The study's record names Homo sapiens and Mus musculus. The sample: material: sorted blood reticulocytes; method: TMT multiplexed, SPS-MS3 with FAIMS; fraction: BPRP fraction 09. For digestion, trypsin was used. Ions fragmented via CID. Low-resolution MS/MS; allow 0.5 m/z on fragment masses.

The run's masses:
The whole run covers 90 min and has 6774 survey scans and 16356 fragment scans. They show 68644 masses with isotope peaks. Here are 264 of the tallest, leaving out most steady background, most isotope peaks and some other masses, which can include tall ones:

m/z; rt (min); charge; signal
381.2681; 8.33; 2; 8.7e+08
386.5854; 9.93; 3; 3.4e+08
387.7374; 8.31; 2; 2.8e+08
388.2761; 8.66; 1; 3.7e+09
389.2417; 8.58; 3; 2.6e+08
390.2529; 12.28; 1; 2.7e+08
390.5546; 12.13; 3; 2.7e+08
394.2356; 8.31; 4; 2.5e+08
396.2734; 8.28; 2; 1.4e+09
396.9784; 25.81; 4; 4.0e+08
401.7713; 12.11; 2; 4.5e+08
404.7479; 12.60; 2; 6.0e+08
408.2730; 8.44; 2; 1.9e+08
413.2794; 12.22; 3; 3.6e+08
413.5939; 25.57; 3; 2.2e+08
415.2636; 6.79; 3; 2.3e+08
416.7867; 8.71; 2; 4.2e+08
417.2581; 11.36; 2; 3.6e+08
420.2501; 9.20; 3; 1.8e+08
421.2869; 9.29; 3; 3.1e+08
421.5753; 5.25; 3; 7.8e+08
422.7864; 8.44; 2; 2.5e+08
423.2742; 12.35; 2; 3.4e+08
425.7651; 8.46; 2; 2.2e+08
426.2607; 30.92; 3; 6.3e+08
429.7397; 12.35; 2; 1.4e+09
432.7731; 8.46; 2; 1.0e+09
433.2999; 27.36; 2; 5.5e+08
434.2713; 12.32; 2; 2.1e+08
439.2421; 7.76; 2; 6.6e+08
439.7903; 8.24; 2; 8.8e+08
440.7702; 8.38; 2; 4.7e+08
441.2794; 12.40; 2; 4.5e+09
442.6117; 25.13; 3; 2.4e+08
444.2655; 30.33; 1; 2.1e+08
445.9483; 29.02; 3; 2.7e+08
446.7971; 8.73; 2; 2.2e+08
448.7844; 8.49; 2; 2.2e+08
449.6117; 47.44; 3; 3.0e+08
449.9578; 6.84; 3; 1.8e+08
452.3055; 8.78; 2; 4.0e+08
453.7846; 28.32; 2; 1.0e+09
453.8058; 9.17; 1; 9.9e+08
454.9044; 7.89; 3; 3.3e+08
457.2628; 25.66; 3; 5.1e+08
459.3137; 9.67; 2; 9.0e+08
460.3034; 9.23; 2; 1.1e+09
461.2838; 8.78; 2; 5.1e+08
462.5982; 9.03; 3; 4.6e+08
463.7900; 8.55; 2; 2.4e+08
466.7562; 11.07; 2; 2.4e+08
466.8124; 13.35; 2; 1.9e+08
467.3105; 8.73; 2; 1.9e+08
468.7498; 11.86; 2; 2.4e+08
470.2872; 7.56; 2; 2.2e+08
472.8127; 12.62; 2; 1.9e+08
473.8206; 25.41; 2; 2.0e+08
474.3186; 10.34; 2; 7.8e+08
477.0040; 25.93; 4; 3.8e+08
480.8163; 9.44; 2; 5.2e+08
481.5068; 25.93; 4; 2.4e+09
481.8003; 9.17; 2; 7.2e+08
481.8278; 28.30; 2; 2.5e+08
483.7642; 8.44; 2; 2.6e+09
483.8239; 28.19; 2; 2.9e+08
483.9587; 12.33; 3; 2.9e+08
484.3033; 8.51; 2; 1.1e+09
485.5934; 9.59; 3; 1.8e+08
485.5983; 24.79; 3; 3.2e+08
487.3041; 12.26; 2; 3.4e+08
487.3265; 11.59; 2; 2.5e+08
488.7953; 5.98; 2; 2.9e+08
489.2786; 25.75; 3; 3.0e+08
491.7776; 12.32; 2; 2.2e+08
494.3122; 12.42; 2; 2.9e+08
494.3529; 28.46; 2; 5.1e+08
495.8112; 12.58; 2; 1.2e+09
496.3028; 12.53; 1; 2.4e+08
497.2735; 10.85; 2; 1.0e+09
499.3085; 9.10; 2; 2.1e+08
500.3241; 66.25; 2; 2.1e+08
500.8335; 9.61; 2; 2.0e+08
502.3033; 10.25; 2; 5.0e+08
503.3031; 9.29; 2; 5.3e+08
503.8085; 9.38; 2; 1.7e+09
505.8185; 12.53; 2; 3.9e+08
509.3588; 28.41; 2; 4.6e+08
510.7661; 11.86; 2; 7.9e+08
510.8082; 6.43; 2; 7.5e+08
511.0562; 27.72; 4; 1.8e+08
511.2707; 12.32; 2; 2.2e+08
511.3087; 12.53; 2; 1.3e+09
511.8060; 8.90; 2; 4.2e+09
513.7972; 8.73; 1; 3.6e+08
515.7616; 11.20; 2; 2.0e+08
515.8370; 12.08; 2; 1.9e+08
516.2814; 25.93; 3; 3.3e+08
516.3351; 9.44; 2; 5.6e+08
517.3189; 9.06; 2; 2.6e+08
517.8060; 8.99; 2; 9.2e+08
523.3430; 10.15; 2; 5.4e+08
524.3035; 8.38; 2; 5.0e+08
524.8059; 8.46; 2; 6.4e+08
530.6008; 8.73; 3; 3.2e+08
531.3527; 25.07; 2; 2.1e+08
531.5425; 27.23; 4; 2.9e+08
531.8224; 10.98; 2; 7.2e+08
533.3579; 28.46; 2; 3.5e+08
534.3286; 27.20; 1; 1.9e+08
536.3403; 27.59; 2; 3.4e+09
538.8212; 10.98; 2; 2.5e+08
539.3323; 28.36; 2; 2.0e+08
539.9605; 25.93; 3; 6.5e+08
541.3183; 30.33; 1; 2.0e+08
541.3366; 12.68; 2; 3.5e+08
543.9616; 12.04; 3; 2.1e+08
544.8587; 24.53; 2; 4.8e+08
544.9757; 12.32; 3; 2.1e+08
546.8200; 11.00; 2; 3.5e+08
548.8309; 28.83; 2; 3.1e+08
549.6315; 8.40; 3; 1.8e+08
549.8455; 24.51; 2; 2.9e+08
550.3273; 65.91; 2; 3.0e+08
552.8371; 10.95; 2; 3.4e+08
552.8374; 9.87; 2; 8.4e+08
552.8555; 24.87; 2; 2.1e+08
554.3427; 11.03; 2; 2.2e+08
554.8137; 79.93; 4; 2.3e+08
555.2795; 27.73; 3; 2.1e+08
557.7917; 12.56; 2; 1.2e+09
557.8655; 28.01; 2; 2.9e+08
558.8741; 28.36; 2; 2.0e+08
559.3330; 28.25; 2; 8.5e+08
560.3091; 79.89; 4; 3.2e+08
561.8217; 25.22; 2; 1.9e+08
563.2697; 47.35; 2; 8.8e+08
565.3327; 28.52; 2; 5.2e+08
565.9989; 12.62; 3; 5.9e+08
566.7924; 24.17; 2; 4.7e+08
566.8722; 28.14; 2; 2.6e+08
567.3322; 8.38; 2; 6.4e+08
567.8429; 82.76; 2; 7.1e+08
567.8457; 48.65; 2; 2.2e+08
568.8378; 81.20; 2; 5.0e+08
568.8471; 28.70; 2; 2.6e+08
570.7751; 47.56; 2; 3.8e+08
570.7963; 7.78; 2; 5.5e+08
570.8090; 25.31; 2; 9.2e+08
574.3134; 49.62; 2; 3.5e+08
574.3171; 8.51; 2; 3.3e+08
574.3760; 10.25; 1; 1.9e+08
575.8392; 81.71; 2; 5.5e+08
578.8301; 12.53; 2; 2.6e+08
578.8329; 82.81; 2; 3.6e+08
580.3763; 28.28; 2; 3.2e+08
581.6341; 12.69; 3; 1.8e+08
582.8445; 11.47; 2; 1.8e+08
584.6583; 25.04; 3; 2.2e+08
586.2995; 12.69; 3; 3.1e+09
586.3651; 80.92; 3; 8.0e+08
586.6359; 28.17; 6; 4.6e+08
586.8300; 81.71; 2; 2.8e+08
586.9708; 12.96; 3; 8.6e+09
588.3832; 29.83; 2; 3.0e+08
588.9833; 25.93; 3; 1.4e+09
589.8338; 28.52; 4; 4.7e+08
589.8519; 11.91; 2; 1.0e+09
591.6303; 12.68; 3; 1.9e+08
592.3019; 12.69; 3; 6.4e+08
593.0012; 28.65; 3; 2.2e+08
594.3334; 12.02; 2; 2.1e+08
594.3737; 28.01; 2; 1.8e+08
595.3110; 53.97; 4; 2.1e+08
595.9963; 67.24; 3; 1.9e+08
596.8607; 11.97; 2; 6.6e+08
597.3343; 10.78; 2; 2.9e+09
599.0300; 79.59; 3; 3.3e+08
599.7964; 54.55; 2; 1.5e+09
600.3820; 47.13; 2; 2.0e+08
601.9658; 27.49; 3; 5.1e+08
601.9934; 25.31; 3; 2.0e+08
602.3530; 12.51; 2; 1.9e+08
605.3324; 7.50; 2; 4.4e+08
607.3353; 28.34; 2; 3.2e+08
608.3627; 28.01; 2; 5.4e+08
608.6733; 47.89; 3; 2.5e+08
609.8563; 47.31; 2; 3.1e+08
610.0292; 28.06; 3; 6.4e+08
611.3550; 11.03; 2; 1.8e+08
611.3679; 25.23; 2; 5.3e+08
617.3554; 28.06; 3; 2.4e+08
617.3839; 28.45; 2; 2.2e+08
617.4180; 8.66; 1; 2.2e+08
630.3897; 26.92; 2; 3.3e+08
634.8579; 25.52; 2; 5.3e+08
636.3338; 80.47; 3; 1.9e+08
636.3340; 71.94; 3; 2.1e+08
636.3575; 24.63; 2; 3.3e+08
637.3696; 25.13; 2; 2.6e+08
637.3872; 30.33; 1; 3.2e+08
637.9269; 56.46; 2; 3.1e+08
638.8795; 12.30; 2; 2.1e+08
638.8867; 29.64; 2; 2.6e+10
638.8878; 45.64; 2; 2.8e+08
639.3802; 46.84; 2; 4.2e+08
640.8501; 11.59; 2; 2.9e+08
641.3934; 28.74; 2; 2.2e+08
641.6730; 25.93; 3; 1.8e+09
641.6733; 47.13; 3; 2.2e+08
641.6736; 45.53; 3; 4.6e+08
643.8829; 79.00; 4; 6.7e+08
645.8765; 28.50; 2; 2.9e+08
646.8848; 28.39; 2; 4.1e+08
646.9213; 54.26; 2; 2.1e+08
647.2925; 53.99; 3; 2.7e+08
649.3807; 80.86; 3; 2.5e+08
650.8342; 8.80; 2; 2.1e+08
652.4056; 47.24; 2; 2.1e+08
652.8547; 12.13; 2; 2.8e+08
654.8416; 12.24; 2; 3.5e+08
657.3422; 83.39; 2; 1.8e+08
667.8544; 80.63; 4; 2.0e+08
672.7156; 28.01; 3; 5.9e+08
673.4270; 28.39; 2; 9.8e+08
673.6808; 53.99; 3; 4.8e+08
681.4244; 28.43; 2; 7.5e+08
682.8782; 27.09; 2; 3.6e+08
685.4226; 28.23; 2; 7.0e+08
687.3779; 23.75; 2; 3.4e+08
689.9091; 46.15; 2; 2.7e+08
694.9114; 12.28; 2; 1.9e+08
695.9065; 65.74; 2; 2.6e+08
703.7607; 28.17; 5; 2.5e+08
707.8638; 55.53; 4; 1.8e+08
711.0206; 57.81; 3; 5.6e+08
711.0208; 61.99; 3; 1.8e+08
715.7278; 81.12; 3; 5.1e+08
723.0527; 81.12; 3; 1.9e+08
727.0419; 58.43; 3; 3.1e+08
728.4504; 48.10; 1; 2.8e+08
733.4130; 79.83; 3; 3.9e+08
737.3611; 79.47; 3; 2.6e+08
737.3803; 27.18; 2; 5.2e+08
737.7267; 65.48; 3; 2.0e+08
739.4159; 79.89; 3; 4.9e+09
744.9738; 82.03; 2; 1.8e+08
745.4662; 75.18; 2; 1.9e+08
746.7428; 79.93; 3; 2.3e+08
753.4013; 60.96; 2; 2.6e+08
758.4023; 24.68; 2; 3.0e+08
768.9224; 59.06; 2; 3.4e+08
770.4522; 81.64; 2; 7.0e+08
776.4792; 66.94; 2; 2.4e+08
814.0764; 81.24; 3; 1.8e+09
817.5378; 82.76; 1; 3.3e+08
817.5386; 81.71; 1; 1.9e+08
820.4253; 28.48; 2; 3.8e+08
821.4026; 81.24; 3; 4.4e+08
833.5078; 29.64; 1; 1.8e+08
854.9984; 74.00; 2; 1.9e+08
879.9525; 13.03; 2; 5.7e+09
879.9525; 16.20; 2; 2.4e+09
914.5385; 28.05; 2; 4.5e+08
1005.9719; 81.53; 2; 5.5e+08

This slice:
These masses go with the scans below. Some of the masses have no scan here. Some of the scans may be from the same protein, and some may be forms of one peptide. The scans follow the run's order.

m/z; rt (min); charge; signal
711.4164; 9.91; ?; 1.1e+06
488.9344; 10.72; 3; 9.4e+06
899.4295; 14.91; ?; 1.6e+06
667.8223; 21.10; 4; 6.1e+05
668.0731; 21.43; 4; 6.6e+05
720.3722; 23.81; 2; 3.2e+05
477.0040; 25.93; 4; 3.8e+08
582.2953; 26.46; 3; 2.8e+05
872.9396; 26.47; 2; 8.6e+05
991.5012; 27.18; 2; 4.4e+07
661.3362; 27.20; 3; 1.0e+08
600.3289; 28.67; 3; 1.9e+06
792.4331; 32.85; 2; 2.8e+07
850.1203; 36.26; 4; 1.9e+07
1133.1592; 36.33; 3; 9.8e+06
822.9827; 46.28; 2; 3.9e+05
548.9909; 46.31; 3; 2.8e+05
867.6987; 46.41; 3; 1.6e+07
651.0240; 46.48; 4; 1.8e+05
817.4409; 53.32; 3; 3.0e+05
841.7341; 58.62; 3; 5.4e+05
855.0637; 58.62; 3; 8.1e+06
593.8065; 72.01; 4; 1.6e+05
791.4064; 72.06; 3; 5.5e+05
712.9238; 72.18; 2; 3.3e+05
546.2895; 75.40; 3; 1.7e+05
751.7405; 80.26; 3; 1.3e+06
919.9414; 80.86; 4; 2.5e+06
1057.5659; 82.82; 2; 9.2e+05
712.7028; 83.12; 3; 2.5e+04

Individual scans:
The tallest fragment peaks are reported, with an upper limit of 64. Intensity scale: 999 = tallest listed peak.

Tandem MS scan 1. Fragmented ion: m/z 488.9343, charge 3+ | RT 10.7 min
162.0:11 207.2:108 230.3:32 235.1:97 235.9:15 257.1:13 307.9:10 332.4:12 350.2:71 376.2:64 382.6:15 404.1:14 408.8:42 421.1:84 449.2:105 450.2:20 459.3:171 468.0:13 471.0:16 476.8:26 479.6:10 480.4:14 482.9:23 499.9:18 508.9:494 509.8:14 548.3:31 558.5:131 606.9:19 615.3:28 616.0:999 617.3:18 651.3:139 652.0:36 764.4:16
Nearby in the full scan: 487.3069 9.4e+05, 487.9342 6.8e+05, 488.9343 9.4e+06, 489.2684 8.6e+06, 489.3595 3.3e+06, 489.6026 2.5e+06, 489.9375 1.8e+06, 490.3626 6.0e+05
Leading candidate: YADVVTTTTHK(+229.16) (confident, 99%)
Protein: Serine hydroxymethyltransferase, mitochondrial (Shmt2, Q9CZN7)
Matched peaks: 207.2 is a2 | 235.1 is b2 | 350.2 is b3 | 376.2 is y1 | 408.8 is y5^2 | 421.1 is a4 | 449.2 is b4 | 459.3 is y6^2 | 476.8 is b9^2 | 482.9 is p-H2O^3 | 508.9 is y7^2 | 548.3 is b5 | 558.5 is y8^2 | 616.0 is y9^2 | 651.3 is y10^2

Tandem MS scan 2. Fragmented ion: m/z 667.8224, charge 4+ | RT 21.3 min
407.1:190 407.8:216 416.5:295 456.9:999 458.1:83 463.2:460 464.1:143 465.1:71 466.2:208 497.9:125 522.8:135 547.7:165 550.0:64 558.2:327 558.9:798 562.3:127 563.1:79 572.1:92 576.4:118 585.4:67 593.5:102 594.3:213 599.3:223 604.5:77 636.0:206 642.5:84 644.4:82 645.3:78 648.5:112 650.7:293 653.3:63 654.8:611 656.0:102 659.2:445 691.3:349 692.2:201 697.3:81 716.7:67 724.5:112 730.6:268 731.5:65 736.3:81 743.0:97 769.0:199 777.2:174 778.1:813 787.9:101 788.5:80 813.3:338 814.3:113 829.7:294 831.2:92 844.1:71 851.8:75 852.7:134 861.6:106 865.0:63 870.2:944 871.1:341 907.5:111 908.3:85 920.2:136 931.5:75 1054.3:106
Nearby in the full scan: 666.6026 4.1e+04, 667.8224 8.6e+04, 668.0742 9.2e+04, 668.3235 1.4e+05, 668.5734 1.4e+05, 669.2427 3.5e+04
Leading candidate: (+229.16)-AEAASATVNAATANTTSSEEVC(+57.02)QR (confident, 99%)
Protein: Ankyrin repeat domain-containing protein 9 (Ankrd9, Q8BH83)
Matched peaks: 463.2 is y3 | 464.1 is y3 isotope | 497.9 is y8^2 | 562.3 is y4 | 644.4 is b12^2 | 659.2 is b5 | 691.3 is y5 | 692.2 is y5 isotope | 730.6 is b6 | 731.5 is b6 isotope | 777.2 is y14^2 | 813.3 is y15^2 | 870.2 is y16^2 | 907.5 is y7 | 1054.3 is b20^2

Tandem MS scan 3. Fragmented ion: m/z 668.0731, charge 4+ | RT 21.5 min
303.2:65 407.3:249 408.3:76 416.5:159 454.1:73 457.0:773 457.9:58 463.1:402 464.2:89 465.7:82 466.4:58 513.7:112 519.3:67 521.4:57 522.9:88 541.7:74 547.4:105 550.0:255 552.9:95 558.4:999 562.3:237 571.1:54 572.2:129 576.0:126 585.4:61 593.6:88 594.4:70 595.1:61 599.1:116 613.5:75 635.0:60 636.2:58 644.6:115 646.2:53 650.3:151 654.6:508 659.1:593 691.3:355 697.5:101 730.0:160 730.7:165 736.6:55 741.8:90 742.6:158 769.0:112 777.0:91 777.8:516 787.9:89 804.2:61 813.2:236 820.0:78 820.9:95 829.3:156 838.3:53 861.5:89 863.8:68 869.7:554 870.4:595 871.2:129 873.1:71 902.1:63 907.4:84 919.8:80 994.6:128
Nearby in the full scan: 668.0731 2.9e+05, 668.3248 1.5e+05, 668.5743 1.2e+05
Leading candidate: (+229.16)-AEAASATVNAATANTTSSEEVC(+57.02)QR picked at isotope +1 (fairly confident, 95%)
Protein: Ankyrin repeat domain-containing protein 9 (Ankrd9, Q8BH83)
Matched peaks: 303.2 is y2 | 454.1 is y7^2 | 463.1 is y3 | 464.2 is y3 isotope | 558.4 is b10^2 | 562.3 is y4 | 572.2 is b4 | 644.6 is b12^2 | 659.1 is b5 | 691.3 is y5 or y12^2 | 741.8 is y13^2 | 777.8 is y14^2 | 787.9 is b15^2 | 813.2 is y15^2 or b7-H2O | 869.7 is y16^2 | 907.4 is y7 | 919.8 is y17^2 | 994.6 is y8

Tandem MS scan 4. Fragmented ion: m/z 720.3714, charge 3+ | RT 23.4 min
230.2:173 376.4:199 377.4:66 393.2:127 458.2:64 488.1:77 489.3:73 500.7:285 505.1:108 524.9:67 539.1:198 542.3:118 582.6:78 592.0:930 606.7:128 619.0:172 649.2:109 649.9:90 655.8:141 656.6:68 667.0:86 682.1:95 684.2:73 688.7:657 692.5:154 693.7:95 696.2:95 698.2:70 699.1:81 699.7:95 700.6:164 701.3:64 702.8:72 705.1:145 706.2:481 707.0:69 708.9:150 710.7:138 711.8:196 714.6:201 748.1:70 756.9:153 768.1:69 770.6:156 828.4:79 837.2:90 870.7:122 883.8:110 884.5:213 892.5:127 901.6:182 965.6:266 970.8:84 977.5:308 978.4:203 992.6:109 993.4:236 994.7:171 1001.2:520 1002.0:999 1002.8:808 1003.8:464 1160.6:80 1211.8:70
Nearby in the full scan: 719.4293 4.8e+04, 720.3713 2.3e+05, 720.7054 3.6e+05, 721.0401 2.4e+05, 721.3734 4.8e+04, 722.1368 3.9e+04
Leading candidate: not identified

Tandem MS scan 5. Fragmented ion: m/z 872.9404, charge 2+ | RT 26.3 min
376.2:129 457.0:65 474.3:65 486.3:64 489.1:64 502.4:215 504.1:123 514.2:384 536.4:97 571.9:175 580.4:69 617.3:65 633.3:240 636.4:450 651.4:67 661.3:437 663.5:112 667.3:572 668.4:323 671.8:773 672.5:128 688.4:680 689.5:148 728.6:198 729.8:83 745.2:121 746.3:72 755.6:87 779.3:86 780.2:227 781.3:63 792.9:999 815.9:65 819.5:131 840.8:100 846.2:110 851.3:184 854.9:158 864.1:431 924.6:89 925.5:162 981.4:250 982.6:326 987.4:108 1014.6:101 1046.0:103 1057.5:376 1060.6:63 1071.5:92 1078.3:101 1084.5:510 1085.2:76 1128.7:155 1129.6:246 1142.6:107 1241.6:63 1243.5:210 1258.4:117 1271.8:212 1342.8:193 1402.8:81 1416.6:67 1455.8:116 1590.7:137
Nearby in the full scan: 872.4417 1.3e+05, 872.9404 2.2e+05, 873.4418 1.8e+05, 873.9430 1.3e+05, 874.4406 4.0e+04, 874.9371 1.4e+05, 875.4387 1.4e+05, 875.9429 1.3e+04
Leading candidate: (+229.16)-GVQFPPSDGEPETR (fairly confident, 90%)
Protein: TOM1-like protein 1 (Tom1l1, Q923U0)
Matched peaks: 486.3 is a3 | 502.4 is y4 | 514.2 is b3 | 633.3 is a4 | 661.3 is b4 | 688.4 is y6 | 689.5 is y6 isotope | 864.1 is p-H2O^2 | 924.6 is b7-H2O | 925.5 is b7-NH3 | 987.4 is y9 | 1057.5 is b8 | 1084.5 is y10 | 1243.5 is b10

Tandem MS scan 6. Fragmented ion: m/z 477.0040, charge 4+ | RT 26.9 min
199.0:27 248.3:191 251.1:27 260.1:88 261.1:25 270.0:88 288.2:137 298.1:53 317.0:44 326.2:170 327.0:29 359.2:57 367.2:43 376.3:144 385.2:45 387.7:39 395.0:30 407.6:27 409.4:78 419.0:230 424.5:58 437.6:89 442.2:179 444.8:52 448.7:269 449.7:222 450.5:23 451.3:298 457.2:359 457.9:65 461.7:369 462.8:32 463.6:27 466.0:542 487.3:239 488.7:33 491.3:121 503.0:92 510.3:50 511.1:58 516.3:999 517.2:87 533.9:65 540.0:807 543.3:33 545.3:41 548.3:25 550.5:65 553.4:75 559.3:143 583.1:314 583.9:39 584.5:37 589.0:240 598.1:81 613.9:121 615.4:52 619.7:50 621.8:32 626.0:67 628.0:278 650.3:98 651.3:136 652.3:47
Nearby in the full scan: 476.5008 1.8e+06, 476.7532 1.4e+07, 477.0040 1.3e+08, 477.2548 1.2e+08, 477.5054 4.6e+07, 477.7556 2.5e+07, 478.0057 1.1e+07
Leading candidate: unidentified

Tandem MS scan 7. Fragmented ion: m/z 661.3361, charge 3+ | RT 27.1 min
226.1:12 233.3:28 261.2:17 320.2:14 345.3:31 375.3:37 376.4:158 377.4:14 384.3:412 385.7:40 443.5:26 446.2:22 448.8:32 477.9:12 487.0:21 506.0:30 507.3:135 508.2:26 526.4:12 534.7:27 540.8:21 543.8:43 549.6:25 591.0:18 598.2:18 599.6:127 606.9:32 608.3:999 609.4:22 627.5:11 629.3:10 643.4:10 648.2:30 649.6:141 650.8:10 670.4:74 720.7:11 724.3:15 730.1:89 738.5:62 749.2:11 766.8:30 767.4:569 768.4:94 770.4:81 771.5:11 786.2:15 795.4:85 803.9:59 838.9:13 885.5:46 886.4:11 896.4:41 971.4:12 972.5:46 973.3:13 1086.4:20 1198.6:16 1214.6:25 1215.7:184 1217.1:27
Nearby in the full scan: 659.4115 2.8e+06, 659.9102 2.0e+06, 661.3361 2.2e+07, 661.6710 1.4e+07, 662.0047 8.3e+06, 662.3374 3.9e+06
Leading candidate: (+229.16)-DPSQIDSNEPYMK(+229.16) (confident, 99%)
Protein: Eukaryotic translation initiation factor 3 subunit I (Eif3i, Q9QZD9)
Matched peaks: 345.3 is b1 | 376.4 is y1 | 377.4 is y1 isotope | 384.3 is y4^2 | 443.5 is b6^2 | 448.8 is y5^2 | 487.0 is b7^2 | 506.0 is y6^2 | 507.3 is y2 | 508.2 is y2 isotope | 534.7 is b8-H2O^2 | 543.8 is b8^2 | 549.6 is y7^2 | 599.6 is b9-H2O^2 | 606.9 is y8^2 | 608.3 is b9^2 | 670.4 is y3 | 738.5 is b11^2 | 767.4 is y4 | 768.4 is y4 isotope | 770.4 is b5 | 771.5 is b5 isotope | 803.9 is b12^2 | 885.5 is b6 | 886.4 is b6 isotope | 896.4 is y5 | 972.5 is b7 | 973.3 is b7 isotope | 1086.4 is b8 | 1215.7 is b9

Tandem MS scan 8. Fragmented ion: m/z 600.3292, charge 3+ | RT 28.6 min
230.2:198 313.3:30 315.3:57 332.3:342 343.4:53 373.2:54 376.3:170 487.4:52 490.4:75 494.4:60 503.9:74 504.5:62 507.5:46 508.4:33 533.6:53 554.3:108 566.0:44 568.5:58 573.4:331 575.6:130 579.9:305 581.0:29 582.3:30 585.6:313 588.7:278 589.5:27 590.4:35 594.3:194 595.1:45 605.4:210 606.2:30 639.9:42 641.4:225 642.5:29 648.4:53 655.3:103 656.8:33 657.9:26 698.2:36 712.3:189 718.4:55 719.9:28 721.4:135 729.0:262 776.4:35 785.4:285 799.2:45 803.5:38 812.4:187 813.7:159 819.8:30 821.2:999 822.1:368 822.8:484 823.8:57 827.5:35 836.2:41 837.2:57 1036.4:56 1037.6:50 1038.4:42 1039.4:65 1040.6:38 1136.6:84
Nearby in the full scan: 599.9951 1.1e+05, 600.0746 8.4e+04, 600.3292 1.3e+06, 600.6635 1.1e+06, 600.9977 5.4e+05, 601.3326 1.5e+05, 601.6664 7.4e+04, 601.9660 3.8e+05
Leading candidate: (+229.16)-LFDSTTLEHQK(+229.16), carrying a sodium ion in place of a proton (+21.982 Da) at an undetermined site (fairly confident, 90%)
Protein: Eukaryotic translation initiation factor 3 subunit I (Eif3i, Q9QZD9)
Matched peaks: 315.3 is a1 | 343.4 is b1 | 376.3 is y1 | 490.4 is b2 | 503.9 is y6^2 | 554.3 is y7^2 | 579.9 is b8^2 | 594.3 is p-H2O^3 | 605.4 is b3 | 641.4 is y3 | 642.5 is y3 isotope | 648.4 is b9^2 | 655.3 is y9^2 | 712.3 is b10^2 | 729.0 is y10^2

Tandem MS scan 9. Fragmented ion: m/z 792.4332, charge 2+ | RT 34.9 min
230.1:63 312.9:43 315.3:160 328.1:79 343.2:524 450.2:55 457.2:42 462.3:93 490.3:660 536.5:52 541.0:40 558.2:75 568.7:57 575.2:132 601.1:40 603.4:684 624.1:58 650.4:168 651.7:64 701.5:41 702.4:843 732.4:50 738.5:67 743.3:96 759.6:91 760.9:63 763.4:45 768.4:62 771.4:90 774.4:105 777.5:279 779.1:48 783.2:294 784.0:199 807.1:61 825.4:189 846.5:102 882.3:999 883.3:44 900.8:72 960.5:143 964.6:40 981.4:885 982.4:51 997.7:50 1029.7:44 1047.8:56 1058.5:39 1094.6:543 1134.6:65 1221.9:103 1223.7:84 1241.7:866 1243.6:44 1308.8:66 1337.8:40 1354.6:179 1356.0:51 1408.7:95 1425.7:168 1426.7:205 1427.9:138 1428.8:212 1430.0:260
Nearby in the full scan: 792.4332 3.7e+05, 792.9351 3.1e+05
Leading candidate: (+229.16)-LFIVGSNSSSSTR (confident, 99%)
Protein: Glutamate--cysteine ligase regulatory subunit (Gclm, O09172)
Matched peaks: 312.9 is y6^2 | 315.3 is a1 | 343.2 is b1 | 450.2 is y4 | 462.3 is a2 | 490.3 is b2 | 575.2 is a3 | 603.4 is b3 | 624.1 is y6 | 702.4 is b4 | 738.5 is y7 | 759.6 is b5 | 783.2 is p-H2O^2 | 825.4 is y8 | 846.5 is b6 | 882.3 is y9 | 883.3 is y9 isotope | 960.5 is b7 | 981.4 is y10 | 982.4 is y10 isotope | 1029.7 is b8-H2O | 1047.8 is b8 | 1094.6 is y11 | 1134.6 is b9 | 1223.7 is y12-H2O | 1241.7 is y12 | 1308.8 is b11

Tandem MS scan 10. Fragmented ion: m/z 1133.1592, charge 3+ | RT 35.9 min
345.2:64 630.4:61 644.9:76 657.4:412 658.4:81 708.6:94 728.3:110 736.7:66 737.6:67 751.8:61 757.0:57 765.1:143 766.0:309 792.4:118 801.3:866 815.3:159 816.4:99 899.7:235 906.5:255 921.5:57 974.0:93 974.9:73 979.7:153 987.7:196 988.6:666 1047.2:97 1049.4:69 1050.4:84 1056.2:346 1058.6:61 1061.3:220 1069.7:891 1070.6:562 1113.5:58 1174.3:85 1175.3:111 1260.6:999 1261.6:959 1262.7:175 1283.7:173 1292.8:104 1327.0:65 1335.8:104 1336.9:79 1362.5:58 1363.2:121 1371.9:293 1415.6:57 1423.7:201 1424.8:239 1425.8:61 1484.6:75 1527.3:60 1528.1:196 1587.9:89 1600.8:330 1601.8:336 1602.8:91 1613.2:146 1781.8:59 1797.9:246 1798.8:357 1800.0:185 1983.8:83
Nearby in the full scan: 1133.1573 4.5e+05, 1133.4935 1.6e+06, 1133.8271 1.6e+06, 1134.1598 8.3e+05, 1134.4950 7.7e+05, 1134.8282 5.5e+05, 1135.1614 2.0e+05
Leading candidate: (+229.16)-DGPMC(+57.02)MHDNQGGAPNYYPNSFSAPEQQR (confident, 99%)
Protein: Catalase (Cat, P24270)
Matched peaks: 345.2 is b1 | 630.4 is b4 | 657.4 is y5 | 658.4 is y5 isotope | 708.6 is b10^2 | 728.3 is y6 | 801.3 is b13^2 | 815.3 is y7 | 816.4 is y7 isotope | 899.7 is y15^2 | 906.5 is b15^2 | 921.5 is b6 | 987.7 is b16^2 | 1047.2 is y19-H2O^2 | 1049.4 is y9 | 1056.2 is y19^2 | 1058.6 is b7 | 1069.7 is b17^2 | 1113.5 is y20^2 | 1175.3 is b19^2 | 1260.6 is y11 | 1261.6 is y11 isotope | 1335.8 is b22^2 | 1415.6 is b10 | 1423.7 is y12 | 1484.6 is b25^2 | 1527.3 is y27^2 | 1600.8 is b13 | 1601.8 is b13 isotope | 1797.9 is y15

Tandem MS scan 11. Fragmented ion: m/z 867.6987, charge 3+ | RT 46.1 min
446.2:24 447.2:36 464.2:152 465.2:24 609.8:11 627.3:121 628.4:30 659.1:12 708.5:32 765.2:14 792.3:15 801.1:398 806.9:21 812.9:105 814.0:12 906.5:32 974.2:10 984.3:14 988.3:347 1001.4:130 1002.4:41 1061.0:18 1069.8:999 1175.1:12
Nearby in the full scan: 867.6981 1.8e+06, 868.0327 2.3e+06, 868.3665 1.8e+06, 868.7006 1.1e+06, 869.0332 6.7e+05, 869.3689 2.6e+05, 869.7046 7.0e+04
Relative to scan 10, the neutral mass is about 796.38 Da lighter. Recurring here: scan 10's b10^2, b13^2 and b17^2. Shifted by that mass: scan 10's y11 to 464.2 (y4 here), y12 to 627.3 (y5 here), y15 to 1001.4 (y8 here).
Leading candidate: (+229.16)-DGPMC(+57.02)MHDNQGGAPNYYPNSF (fairly confident, 90%)
Protein: Catalase (Cat, P24270)
Matched peaks: 446.2 is y4-H2O | 447.2 is y4-NH3 | 464.2 is y4 | 465.2 is y4 isotope | 627.3 is y5 | 628.4 is y5 isotope | 708.5 is b10^2 | 801.1 is b13^2 | 988.3 is b16^2 | 1001.4 is y8 | 1002.4 is y8 isotope | 1069.8 is b17^2

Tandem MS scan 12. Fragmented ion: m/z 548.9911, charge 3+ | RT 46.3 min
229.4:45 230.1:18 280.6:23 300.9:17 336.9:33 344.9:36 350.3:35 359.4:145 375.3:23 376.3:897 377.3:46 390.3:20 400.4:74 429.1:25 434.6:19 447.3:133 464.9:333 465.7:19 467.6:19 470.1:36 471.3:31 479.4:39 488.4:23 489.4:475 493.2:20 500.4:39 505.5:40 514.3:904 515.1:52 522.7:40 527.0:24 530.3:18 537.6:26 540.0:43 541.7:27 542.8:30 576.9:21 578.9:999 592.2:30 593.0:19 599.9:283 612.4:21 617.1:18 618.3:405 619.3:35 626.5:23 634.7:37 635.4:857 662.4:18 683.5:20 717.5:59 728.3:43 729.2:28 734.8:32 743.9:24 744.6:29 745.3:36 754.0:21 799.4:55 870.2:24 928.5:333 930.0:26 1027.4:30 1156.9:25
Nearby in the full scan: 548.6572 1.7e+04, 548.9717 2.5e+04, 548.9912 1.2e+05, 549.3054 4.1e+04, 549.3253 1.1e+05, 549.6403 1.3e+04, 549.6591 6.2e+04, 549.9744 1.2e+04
Leading candidate: (+229.16)-QQLEAEVELK(+229.16) (confident, 99%)
Protein: Calmodulin-regulated spectrin-associated protein 1 (Camsap1, A2AHC3)
Matched peaks: 359.4 is y4^2 | 376.3 is y1 | 377.3 is y1 isotope | 400.4 is b5^2 | 464.9 is b6^2 | 489.4 is y2 | 514.3 is b7^2 | 578.9 is b8^2 | 618.3 is y3 | 619.3 is y3 isotope | 635.4 is b9^2 | 717.5 is y4 | 799.4 is b5 | 928.5 is b6

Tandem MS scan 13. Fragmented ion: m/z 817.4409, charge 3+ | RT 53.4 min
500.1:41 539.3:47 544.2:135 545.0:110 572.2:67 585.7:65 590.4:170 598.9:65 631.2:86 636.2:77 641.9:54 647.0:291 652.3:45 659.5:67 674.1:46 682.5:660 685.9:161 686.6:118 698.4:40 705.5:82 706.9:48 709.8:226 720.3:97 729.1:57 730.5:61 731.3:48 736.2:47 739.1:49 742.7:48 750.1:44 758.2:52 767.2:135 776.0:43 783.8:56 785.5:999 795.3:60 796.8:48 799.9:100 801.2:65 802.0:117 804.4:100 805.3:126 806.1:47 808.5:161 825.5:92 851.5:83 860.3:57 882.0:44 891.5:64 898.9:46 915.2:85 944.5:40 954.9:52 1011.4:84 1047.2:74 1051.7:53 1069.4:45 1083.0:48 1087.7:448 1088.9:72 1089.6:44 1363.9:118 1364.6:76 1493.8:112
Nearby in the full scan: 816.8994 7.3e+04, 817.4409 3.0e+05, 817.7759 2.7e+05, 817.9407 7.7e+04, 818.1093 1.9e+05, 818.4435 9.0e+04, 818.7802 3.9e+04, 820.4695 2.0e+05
Leading candidate: (+229.16)-QDVSPSPAPALAPASTSVEQLR (fairly confident, 90%)
Protein: DENN domain-containing protein 1A (Dennd1a, Q8K382)
Matched peaks: 544.2 is a3 or y10^2 | 590.4 is b10^2 | 647.0 is b11^2 | 659.5 is b4 | 682.5 is b12^2 | 720.3 is y14^2 | 804.4 is y16^2 | 825.5 is b6-H2O | 851.5 is b16-H2O^2 | 1011.4 is b8 | 1047.2 is y21^2 | 1087.7 is y10 | 1363.9 is b12 | 1493.8 is y15-NH3

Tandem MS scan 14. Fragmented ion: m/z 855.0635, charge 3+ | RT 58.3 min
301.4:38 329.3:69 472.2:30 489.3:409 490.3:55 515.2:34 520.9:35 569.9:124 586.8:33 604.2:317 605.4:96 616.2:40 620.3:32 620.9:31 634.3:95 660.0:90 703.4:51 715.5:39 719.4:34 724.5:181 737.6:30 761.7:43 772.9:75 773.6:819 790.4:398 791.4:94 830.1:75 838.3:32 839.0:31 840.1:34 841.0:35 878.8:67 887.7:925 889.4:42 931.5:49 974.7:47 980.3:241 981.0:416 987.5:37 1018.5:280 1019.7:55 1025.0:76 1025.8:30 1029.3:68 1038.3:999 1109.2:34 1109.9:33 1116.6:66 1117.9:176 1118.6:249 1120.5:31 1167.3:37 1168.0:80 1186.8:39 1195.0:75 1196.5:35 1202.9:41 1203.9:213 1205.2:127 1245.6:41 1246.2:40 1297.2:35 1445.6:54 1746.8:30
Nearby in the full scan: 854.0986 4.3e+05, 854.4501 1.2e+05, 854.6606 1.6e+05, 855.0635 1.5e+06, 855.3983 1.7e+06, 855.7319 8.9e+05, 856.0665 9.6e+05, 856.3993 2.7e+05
Leading candidate: no reliable match

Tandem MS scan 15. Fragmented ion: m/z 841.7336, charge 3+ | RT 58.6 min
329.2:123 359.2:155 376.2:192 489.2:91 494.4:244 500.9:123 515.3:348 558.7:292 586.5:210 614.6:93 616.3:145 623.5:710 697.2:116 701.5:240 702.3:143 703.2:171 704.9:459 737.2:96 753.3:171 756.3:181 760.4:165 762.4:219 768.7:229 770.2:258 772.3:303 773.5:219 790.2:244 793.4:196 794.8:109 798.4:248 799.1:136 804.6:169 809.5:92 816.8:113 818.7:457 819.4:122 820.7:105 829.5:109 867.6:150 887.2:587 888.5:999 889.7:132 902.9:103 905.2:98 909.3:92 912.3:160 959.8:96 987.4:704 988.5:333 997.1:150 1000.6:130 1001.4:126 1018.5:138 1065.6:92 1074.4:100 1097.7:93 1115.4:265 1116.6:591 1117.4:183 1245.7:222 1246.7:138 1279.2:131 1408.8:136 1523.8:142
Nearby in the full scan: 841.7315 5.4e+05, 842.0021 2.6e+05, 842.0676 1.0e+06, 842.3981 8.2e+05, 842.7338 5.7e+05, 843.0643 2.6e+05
Leading candidate: (+229.16)-VWTSGQVEEYDLD(-18.01)ADDINSR (tentative, 40%); else (+229.16)-VWTSGQVEEYD(-18.01)LDADDINSR (tentative, 40%)
The doubt is over which residue is modified.
Protein: Aquaporin-1 (Aqp1, Q02013)
Matched peaks for the first candidate: 329.2 is b1 | 359.2 is y3-NH3 | 376.2 is y3 | 489.2 is y4 | 500.9 is y9^2 | 515.3 is b2 | 558.7 is y10^2 or b8^2 | 616.3 is b3 | 623.5 is b9^2 | 703.2 is b4 | 704.9 is b10^2 | 760.4 is b5 | 762.4 is b11^2 | 768.7 is y13^2 | 790.2 is y7 | 819.4 is b12^2 | 867.6 is b13^2 | 887.2 is y8 | 888.5 is b6 | 889.7 is b6 isotope | 902.9 is b14^2 | 987.4 is b7 | 988.5 is b7 isotope | 1000.6 is y9 | 1065.6 is b17-H2O^2 | 1074.4 is b17^2 | 1115.4 is y10 | 1116.6 is b8 | 1117.4 is b8 isotope | 1245.7 is b9 | 1246.7 is b9 isotope | 1408.8 is b10 | 1523.8 is b11

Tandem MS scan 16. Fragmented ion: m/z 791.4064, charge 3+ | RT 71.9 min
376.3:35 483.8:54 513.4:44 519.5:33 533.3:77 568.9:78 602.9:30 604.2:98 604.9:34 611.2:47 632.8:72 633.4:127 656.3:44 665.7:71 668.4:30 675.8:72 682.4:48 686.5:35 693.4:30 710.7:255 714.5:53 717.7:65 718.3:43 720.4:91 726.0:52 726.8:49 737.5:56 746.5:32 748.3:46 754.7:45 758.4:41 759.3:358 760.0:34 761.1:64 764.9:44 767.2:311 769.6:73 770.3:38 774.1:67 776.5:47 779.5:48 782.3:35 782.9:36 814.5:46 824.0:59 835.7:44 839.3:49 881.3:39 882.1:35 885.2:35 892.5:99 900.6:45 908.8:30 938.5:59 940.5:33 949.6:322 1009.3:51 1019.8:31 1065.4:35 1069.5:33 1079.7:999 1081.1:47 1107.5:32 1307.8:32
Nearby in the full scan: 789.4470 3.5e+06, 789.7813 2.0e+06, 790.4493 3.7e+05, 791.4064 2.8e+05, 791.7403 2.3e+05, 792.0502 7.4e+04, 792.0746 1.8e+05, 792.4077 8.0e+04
Leading candidate: (+229.16)-AVEHADGGVAAGVAVLDNPYPV plus a sodium ion in place of a proton (+21.982 Da), site not determined (fairly confident, 90%)
Protein: Glutathione synthetase (Gss, P51855)
Matched peaks: 604.2 is b11^2 | 632.8 is b12^2 | 682.4 is b13^2 | 720.4 is b5-NH3 | 767.2 is b15^2 | 824.0 is b16^2 | 839.3 is y7 | 892.5 is b17^2 | 949.6 is b18^2 | 1009.3 is y9 | 1065.4 is b9 | 1079.7 is b20^2

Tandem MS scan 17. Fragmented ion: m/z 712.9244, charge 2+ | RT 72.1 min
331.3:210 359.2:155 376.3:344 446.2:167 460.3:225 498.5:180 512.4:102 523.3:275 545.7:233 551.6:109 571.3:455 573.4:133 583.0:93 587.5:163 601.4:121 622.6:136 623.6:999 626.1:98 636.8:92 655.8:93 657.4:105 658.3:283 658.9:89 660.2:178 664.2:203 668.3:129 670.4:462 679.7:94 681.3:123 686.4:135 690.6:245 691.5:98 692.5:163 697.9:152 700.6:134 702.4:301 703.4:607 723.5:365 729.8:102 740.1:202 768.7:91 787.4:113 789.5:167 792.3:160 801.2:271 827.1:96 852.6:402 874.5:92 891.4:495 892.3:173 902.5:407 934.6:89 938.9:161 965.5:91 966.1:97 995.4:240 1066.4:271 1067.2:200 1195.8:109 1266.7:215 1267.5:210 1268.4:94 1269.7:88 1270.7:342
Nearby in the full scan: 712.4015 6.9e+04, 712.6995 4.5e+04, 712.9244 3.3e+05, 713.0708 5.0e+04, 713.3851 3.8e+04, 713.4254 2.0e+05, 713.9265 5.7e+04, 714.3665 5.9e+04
Leading candidate: (+229.16)-ETIESLFK(+229.16) (fairly confident, 90%); else (+229.16)-ETIESIFK(+229.16) (doubtful, 10%)
These differ only by I and L, which have the same mass.
Protein: Kinetochore-associated protein 1 (Kntc1, Q8C3Y4) (or a close relative)
Matched peaks for the first candidate: 331.3 is a1 | 359.2 is b1 | 376.3 is y1 | 460.3 is b2 | 523.3 is y2 | 573.4 is b3 | 702.4 is b4 | 703.4 is p-H2O^2 | 723.5 is y4 | 789.5 is b5 | 852.6 is y5 | 902.5 is b6 | 965.5 is y6

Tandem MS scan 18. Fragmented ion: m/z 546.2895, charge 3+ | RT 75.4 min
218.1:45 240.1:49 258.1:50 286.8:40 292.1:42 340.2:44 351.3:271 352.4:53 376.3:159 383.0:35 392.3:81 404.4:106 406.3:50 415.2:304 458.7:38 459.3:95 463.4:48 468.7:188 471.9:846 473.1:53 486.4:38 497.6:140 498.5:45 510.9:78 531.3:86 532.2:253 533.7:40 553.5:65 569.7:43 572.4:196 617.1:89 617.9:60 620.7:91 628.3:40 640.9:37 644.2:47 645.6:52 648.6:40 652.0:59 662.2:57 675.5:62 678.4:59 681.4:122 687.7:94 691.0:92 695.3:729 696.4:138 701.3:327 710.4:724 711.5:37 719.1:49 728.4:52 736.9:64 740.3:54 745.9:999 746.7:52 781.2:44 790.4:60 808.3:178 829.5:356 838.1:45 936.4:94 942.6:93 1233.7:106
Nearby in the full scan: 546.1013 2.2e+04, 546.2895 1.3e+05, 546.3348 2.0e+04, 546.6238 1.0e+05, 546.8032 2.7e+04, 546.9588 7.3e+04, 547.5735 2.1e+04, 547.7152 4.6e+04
Leading candidate: (+229.16)-TQLEQLYQWAQ (confident, 99%)
Protein: Glutamate--cysteine ligase regulatory subunit (Gclm, O09172)
Matched peaks: 218.1 is y2 | 351.3 is b4^2 | 404.4 is y3 | 406.3 is b5-H2O^2 | 415.2 is b5^2 | 459.3 is b2 | 471.9 is b6^2 | 532.2 is y4 | 553.5 is b7^2 | 572.4 is b3 | 695.3 is y5 | 696.4 is y5 isotope | 701.3 is b4 or b9-H2O^2 | 710.4 is b9^2 | 736.9 is b10-H2O^2 | 745.9 is b10^2 | 808.3 is y6 | 829.5 is b5 | 936.4 is y7 | 942.6 is b6 | 1233.7 is b8

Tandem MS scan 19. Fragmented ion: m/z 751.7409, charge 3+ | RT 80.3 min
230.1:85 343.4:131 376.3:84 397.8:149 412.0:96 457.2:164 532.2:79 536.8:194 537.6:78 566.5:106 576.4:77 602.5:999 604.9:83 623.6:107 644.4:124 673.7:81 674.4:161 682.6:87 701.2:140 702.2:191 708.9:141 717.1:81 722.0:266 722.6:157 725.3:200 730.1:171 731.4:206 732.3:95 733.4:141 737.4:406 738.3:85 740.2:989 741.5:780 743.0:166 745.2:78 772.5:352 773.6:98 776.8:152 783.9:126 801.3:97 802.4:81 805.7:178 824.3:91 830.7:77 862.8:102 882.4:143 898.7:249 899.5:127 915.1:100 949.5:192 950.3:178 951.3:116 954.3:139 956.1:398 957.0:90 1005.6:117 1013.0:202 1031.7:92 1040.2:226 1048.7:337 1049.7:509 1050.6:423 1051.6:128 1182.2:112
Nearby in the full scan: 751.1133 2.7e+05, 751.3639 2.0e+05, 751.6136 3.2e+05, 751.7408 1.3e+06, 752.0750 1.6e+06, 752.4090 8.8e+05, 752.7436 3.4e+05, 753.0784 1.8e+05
Leading candidate: unknown

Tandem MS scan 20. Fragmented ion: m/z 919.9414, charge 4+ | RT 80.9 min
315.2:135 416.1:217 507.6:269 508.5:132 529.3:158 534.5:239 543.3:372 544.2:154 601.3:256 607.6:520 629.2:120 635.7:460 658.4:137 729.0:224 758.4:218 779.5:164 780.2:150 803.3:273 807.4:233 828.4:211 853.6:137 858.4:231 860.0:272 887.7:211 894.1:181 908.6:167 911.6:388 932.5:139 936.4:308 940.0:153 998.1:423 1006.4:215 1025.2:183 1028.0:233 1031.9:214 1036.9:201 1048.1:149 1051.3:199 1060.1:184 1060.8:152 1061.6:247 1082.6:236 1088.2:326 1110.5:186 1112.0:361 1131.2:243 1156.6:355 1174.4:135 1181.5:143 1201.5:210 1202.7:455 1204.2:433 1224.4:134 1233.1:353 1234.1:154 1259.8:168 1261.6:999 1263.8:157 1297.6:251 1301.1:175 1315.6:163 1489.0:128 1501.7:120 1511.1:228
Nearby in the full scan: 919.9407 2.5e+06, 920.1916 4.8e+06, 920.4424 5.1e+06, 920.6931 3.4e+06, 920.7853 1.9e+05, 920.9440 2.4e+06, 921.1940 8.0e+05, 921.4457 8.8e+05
Leading candidate: (+229.16)-VAQTQAGEAAGGWTGQESLSDSDPEMWELLQR (fairly confident, 90%)
Protein: Serine hydroxymethyltransferase, mitochondrial (Shmt2, Q9CZN7)
Matched peaks: 416.1 is y3 | 529.3 is y4 | 543.3 is b9^2 | 601.3 is y9^2 or a4 | 658.4 is y5 | 803.3 is y13^2 | 828.4 is b6 | 860.0 is y14^2 | 936.4 is b17^2 | 1031.9 is y17^2 | 1036.9 is b19^2 | 1060.8 is y18^2 | 1156.6 is b10 | 1181.5 is b22^2 | 1201.5 is y9 | 1204.2 is y20^2

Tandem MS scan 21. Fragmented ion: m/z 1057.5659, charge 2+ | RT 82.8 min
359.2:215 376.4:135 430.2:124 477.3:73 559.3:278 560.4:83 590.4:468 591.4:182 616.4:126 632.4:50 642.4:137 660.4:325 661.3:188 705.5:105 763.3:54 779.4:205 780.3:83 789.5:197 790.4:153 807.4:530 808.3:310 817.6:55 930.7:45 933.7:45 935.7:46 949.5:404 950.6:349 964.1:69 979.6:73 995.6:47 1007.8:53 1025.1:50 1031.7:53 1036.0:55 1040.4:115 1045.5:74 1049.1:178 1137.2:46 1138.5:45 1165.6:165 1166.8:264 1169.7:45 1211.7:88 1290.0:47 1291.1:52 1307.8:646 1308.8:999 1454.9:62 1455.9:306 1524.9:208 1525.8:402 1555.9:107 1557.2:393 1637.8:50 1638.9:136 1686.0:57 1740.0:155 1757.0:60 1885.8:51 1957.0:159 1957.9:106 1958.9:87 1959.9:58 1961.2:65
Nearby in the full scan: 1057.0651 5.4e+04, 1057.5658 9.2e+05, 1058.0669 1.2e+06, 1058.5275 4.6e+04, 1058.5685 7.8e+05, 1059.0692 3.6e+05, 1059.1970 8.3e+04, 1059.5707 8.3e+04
Leading candidate: (+229.16)-EAETFPFNPFDLTK(+229.16) (confident, 99%)
Protein: Catalase (Cat, P24270)
Matched peaks: 359.2 is b1 | 376.4 is y1 | 430.2 is b2 | 477.3 is y2 | 559.3 is b3 | 560.4 is b3 isotope | 590.4 is y3 | 591.4 is y3 isotope | 632.4 is a4 | 642.4 is b4-H2O | 660.4 is b4 | 705.5 is y4 | 779.4 is a5 | 789.5 is b5-H2O | 807.4 is b5 | 808.3 is b5 isotope | 949.5 is y6 | 1045.5 is y7-H2O | 1165.6 is b8 | 1307.8 is y9 | 1454.9 is y10 | 1555.9 is y11 | 1637.8 is b12

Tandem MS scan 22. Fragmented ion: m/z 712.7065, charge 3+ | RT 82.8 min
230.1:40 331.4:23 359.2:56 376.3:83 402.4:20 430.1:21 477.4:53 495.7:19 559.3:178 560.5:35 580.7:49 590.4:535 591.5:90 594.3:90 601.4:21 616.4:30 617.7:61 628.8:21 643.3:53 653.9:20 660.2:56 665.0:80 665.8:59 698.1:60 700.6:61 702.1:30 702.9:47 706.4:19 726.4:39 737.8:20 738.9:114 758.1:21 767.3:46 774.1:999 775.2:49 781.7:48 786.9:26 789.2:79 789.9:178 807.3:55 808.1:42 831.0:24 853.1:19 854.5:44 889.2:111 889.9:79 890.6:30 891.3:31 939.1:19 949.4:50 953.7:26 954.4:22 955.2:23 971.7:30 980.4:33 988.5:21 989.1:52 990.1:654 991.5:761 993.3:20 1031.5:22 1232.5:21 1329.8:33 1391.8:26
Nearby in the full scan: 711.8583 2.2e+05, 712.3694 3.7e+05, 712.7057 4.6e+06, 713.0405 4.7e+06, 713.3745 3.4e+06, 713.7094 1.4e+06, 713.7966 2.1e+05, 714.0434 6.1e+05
Relative to scan 21, this peptide measures about 21.98 Da heavier. The peaks in common include that scan's b2, b3, b4, b5, y1, y2 and y3. Moved by the same mass: that scan's y9 to 1329.8.
Leading candidate: (+229.16)-EAETFPFNPFDLTK(+229.16) and a sodium ion in place of a proton (+21.982 Da), position not fixed by the fragments (fairly confident, 90%)
Protein: Catalase (Cat, P24270)
Matched peaks: 376.3 is y1 | 430.1 is b2 | 477.4 is y2 | 559.3 is b3 | 590.4 is y3 | 591.5 is y3 isotope | 660.2 is b4 | 738.9 is y10^2 | 774.1 is b11^2 | 789.9 is y11^2 | 807.3 is b5 | 889.2 is y13^2 | 1329.8 is y9

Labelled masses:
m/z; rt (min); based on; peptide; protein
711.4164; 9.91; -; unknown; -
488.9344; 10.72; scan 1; YADVVTTTTHK(+229.16); Shmt2
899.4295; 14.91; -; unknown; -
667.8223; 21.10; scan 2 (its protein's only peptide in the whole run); (+229.16)-AEAASATVNAATANTTSSEEVC(+57.02)QR; Ankrd9 (rests on one peptide)
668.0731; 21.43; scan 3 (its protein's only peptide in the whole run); (+229.16)-AEAASATVNAATANTTSSEEVC(+57.02)QR picked at isotope +1; Ankrd9 (rests on one peptide)
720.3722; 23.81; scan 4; unknown; -
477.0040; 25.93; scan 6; unknown; -
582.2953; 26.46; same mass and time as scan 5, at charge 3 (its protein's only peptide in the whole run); (+229.16)-GVQFPPSDGEPETR; Tom1l1 (rests on one peptide)
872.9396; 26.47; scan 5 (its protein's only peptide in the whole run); (+229.16)-GVQFPPSDGEPETR; Tom1l1 (rests on one peptide)
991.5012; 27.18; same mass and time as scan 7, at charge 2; (+229.16)-DPSQIDSNEPYMK(+229.16); Eif3i
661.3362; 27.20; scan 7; (+229.16)-DPSQIDSNEPYMK(+229.16); Eif3i
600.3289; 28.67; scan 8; (+229.16)-LFDSTTLEHQK(+229.16) + a sodium ion in place of a proton (+21.982 Da) (site open); Eif3i
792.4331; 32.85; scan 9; (+229.16)-LFIVGSNSSSSTR; Gclm
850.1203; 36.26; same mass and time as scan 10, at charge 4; (+229.16)-DGPMC(+57.02)MHDNQGGAPNYYPNSFSAPEQQR; Cat
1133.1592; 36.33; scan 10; (+229.16)-DGPMC(+57.02)MHDNQGGAPNYYPNSFSAPEQQR; Cat
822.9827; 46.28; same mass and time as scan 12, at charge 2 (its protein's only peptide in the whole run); (+229.16)-QQLEAEVELK(+229.16); Camsap1 (rests on one peptide)
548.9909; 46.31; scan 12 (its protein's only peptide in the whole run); (+229.16)-QQLEAEVELK(+229.16); Camsap1 (rests on one peptide)
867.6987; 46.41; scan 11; (+229.16)-DGPMC(+57.02)MHDNQGGAPNYYPNSF; Cat
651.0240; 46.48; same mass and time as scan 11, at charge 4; (+229.16)-DGPMC(+57.02)MHDNQGGAPNYYPNSF; Cat
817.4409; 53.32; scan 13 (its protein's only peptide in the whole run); (+229.16)-QDVSPSPAPALAPASTSVEQLR; Dennd1a (rests on one peptide)
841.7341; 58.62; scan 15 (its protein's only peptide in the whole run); (+229.16)-VWTSGQVEEYDLD(-18.01)ADDINSR (site uncertain); Aqp1 (rests on one peptide)
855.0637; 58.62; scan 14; unknown; -
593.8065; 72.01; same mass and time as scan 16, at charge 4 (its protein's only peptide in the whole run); (+229.16)-AVEHADGGVAAGVAVLDNPYPV plus a sodium ion in place of a proton (+21.982 Da), site not determined; Gss (rests on one peptide)
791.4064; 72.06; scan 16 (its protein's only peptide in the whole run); (+229.16)-AVEHADGGVAAGVAVLDNPYPV with a sodium ion in place of a proton (+21.982 Da); the site is not settled; Gss (rests on one peptide)
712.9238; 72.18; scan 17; (+229.16)-ETIESLFK(+229.16); Kntc1 (or a close relative)
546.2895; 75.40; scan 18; (+229.16)-TQLEQLYQWAQ; Gclm
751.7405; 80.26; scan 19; unknown; -
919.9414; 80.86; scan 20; (+229.16)-VAQTQAGEAAGGWTGQESLSDSDPEMWELLQR; Shmt2
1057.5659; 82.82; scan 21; (+229.16)-EAETFPFNPFDLTK(+229.16); Cat
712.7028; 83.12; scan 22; (+229.16)-EAETFPFNPFDLTK(+229.16) with a sodium ion in place of a proton (+21.982 Da); the site is not settled; Cat

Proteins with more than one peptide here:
- Scans 1 and 20: 2 peptides of Serine hydroxymethyltransferase, mitochondrial (Shmt2, Q9CZN7). These scans cover residues 31-62 and 270-280 of its 504 residues.
- Scans 7 and 8: 2 peptides of Eukaryotic translation initiation factor 3 subunit I (Eif3i, Q9QZD9). These scans cover residues 129-141 and 214-224 of its 325 residues.
- Scans 9 and 18: 2 peptides of Glutamate--cysteine ligase regulatory subunit (Gclm, O09172). These scans cover residues 95-107 and 170-180 of its 274 residues.
- Scans 10, 11, 21 and 22: 3 peptides of Catalase (Cat, P24270). These scans cover residues 288-301 and 389-416 of its 527 residues.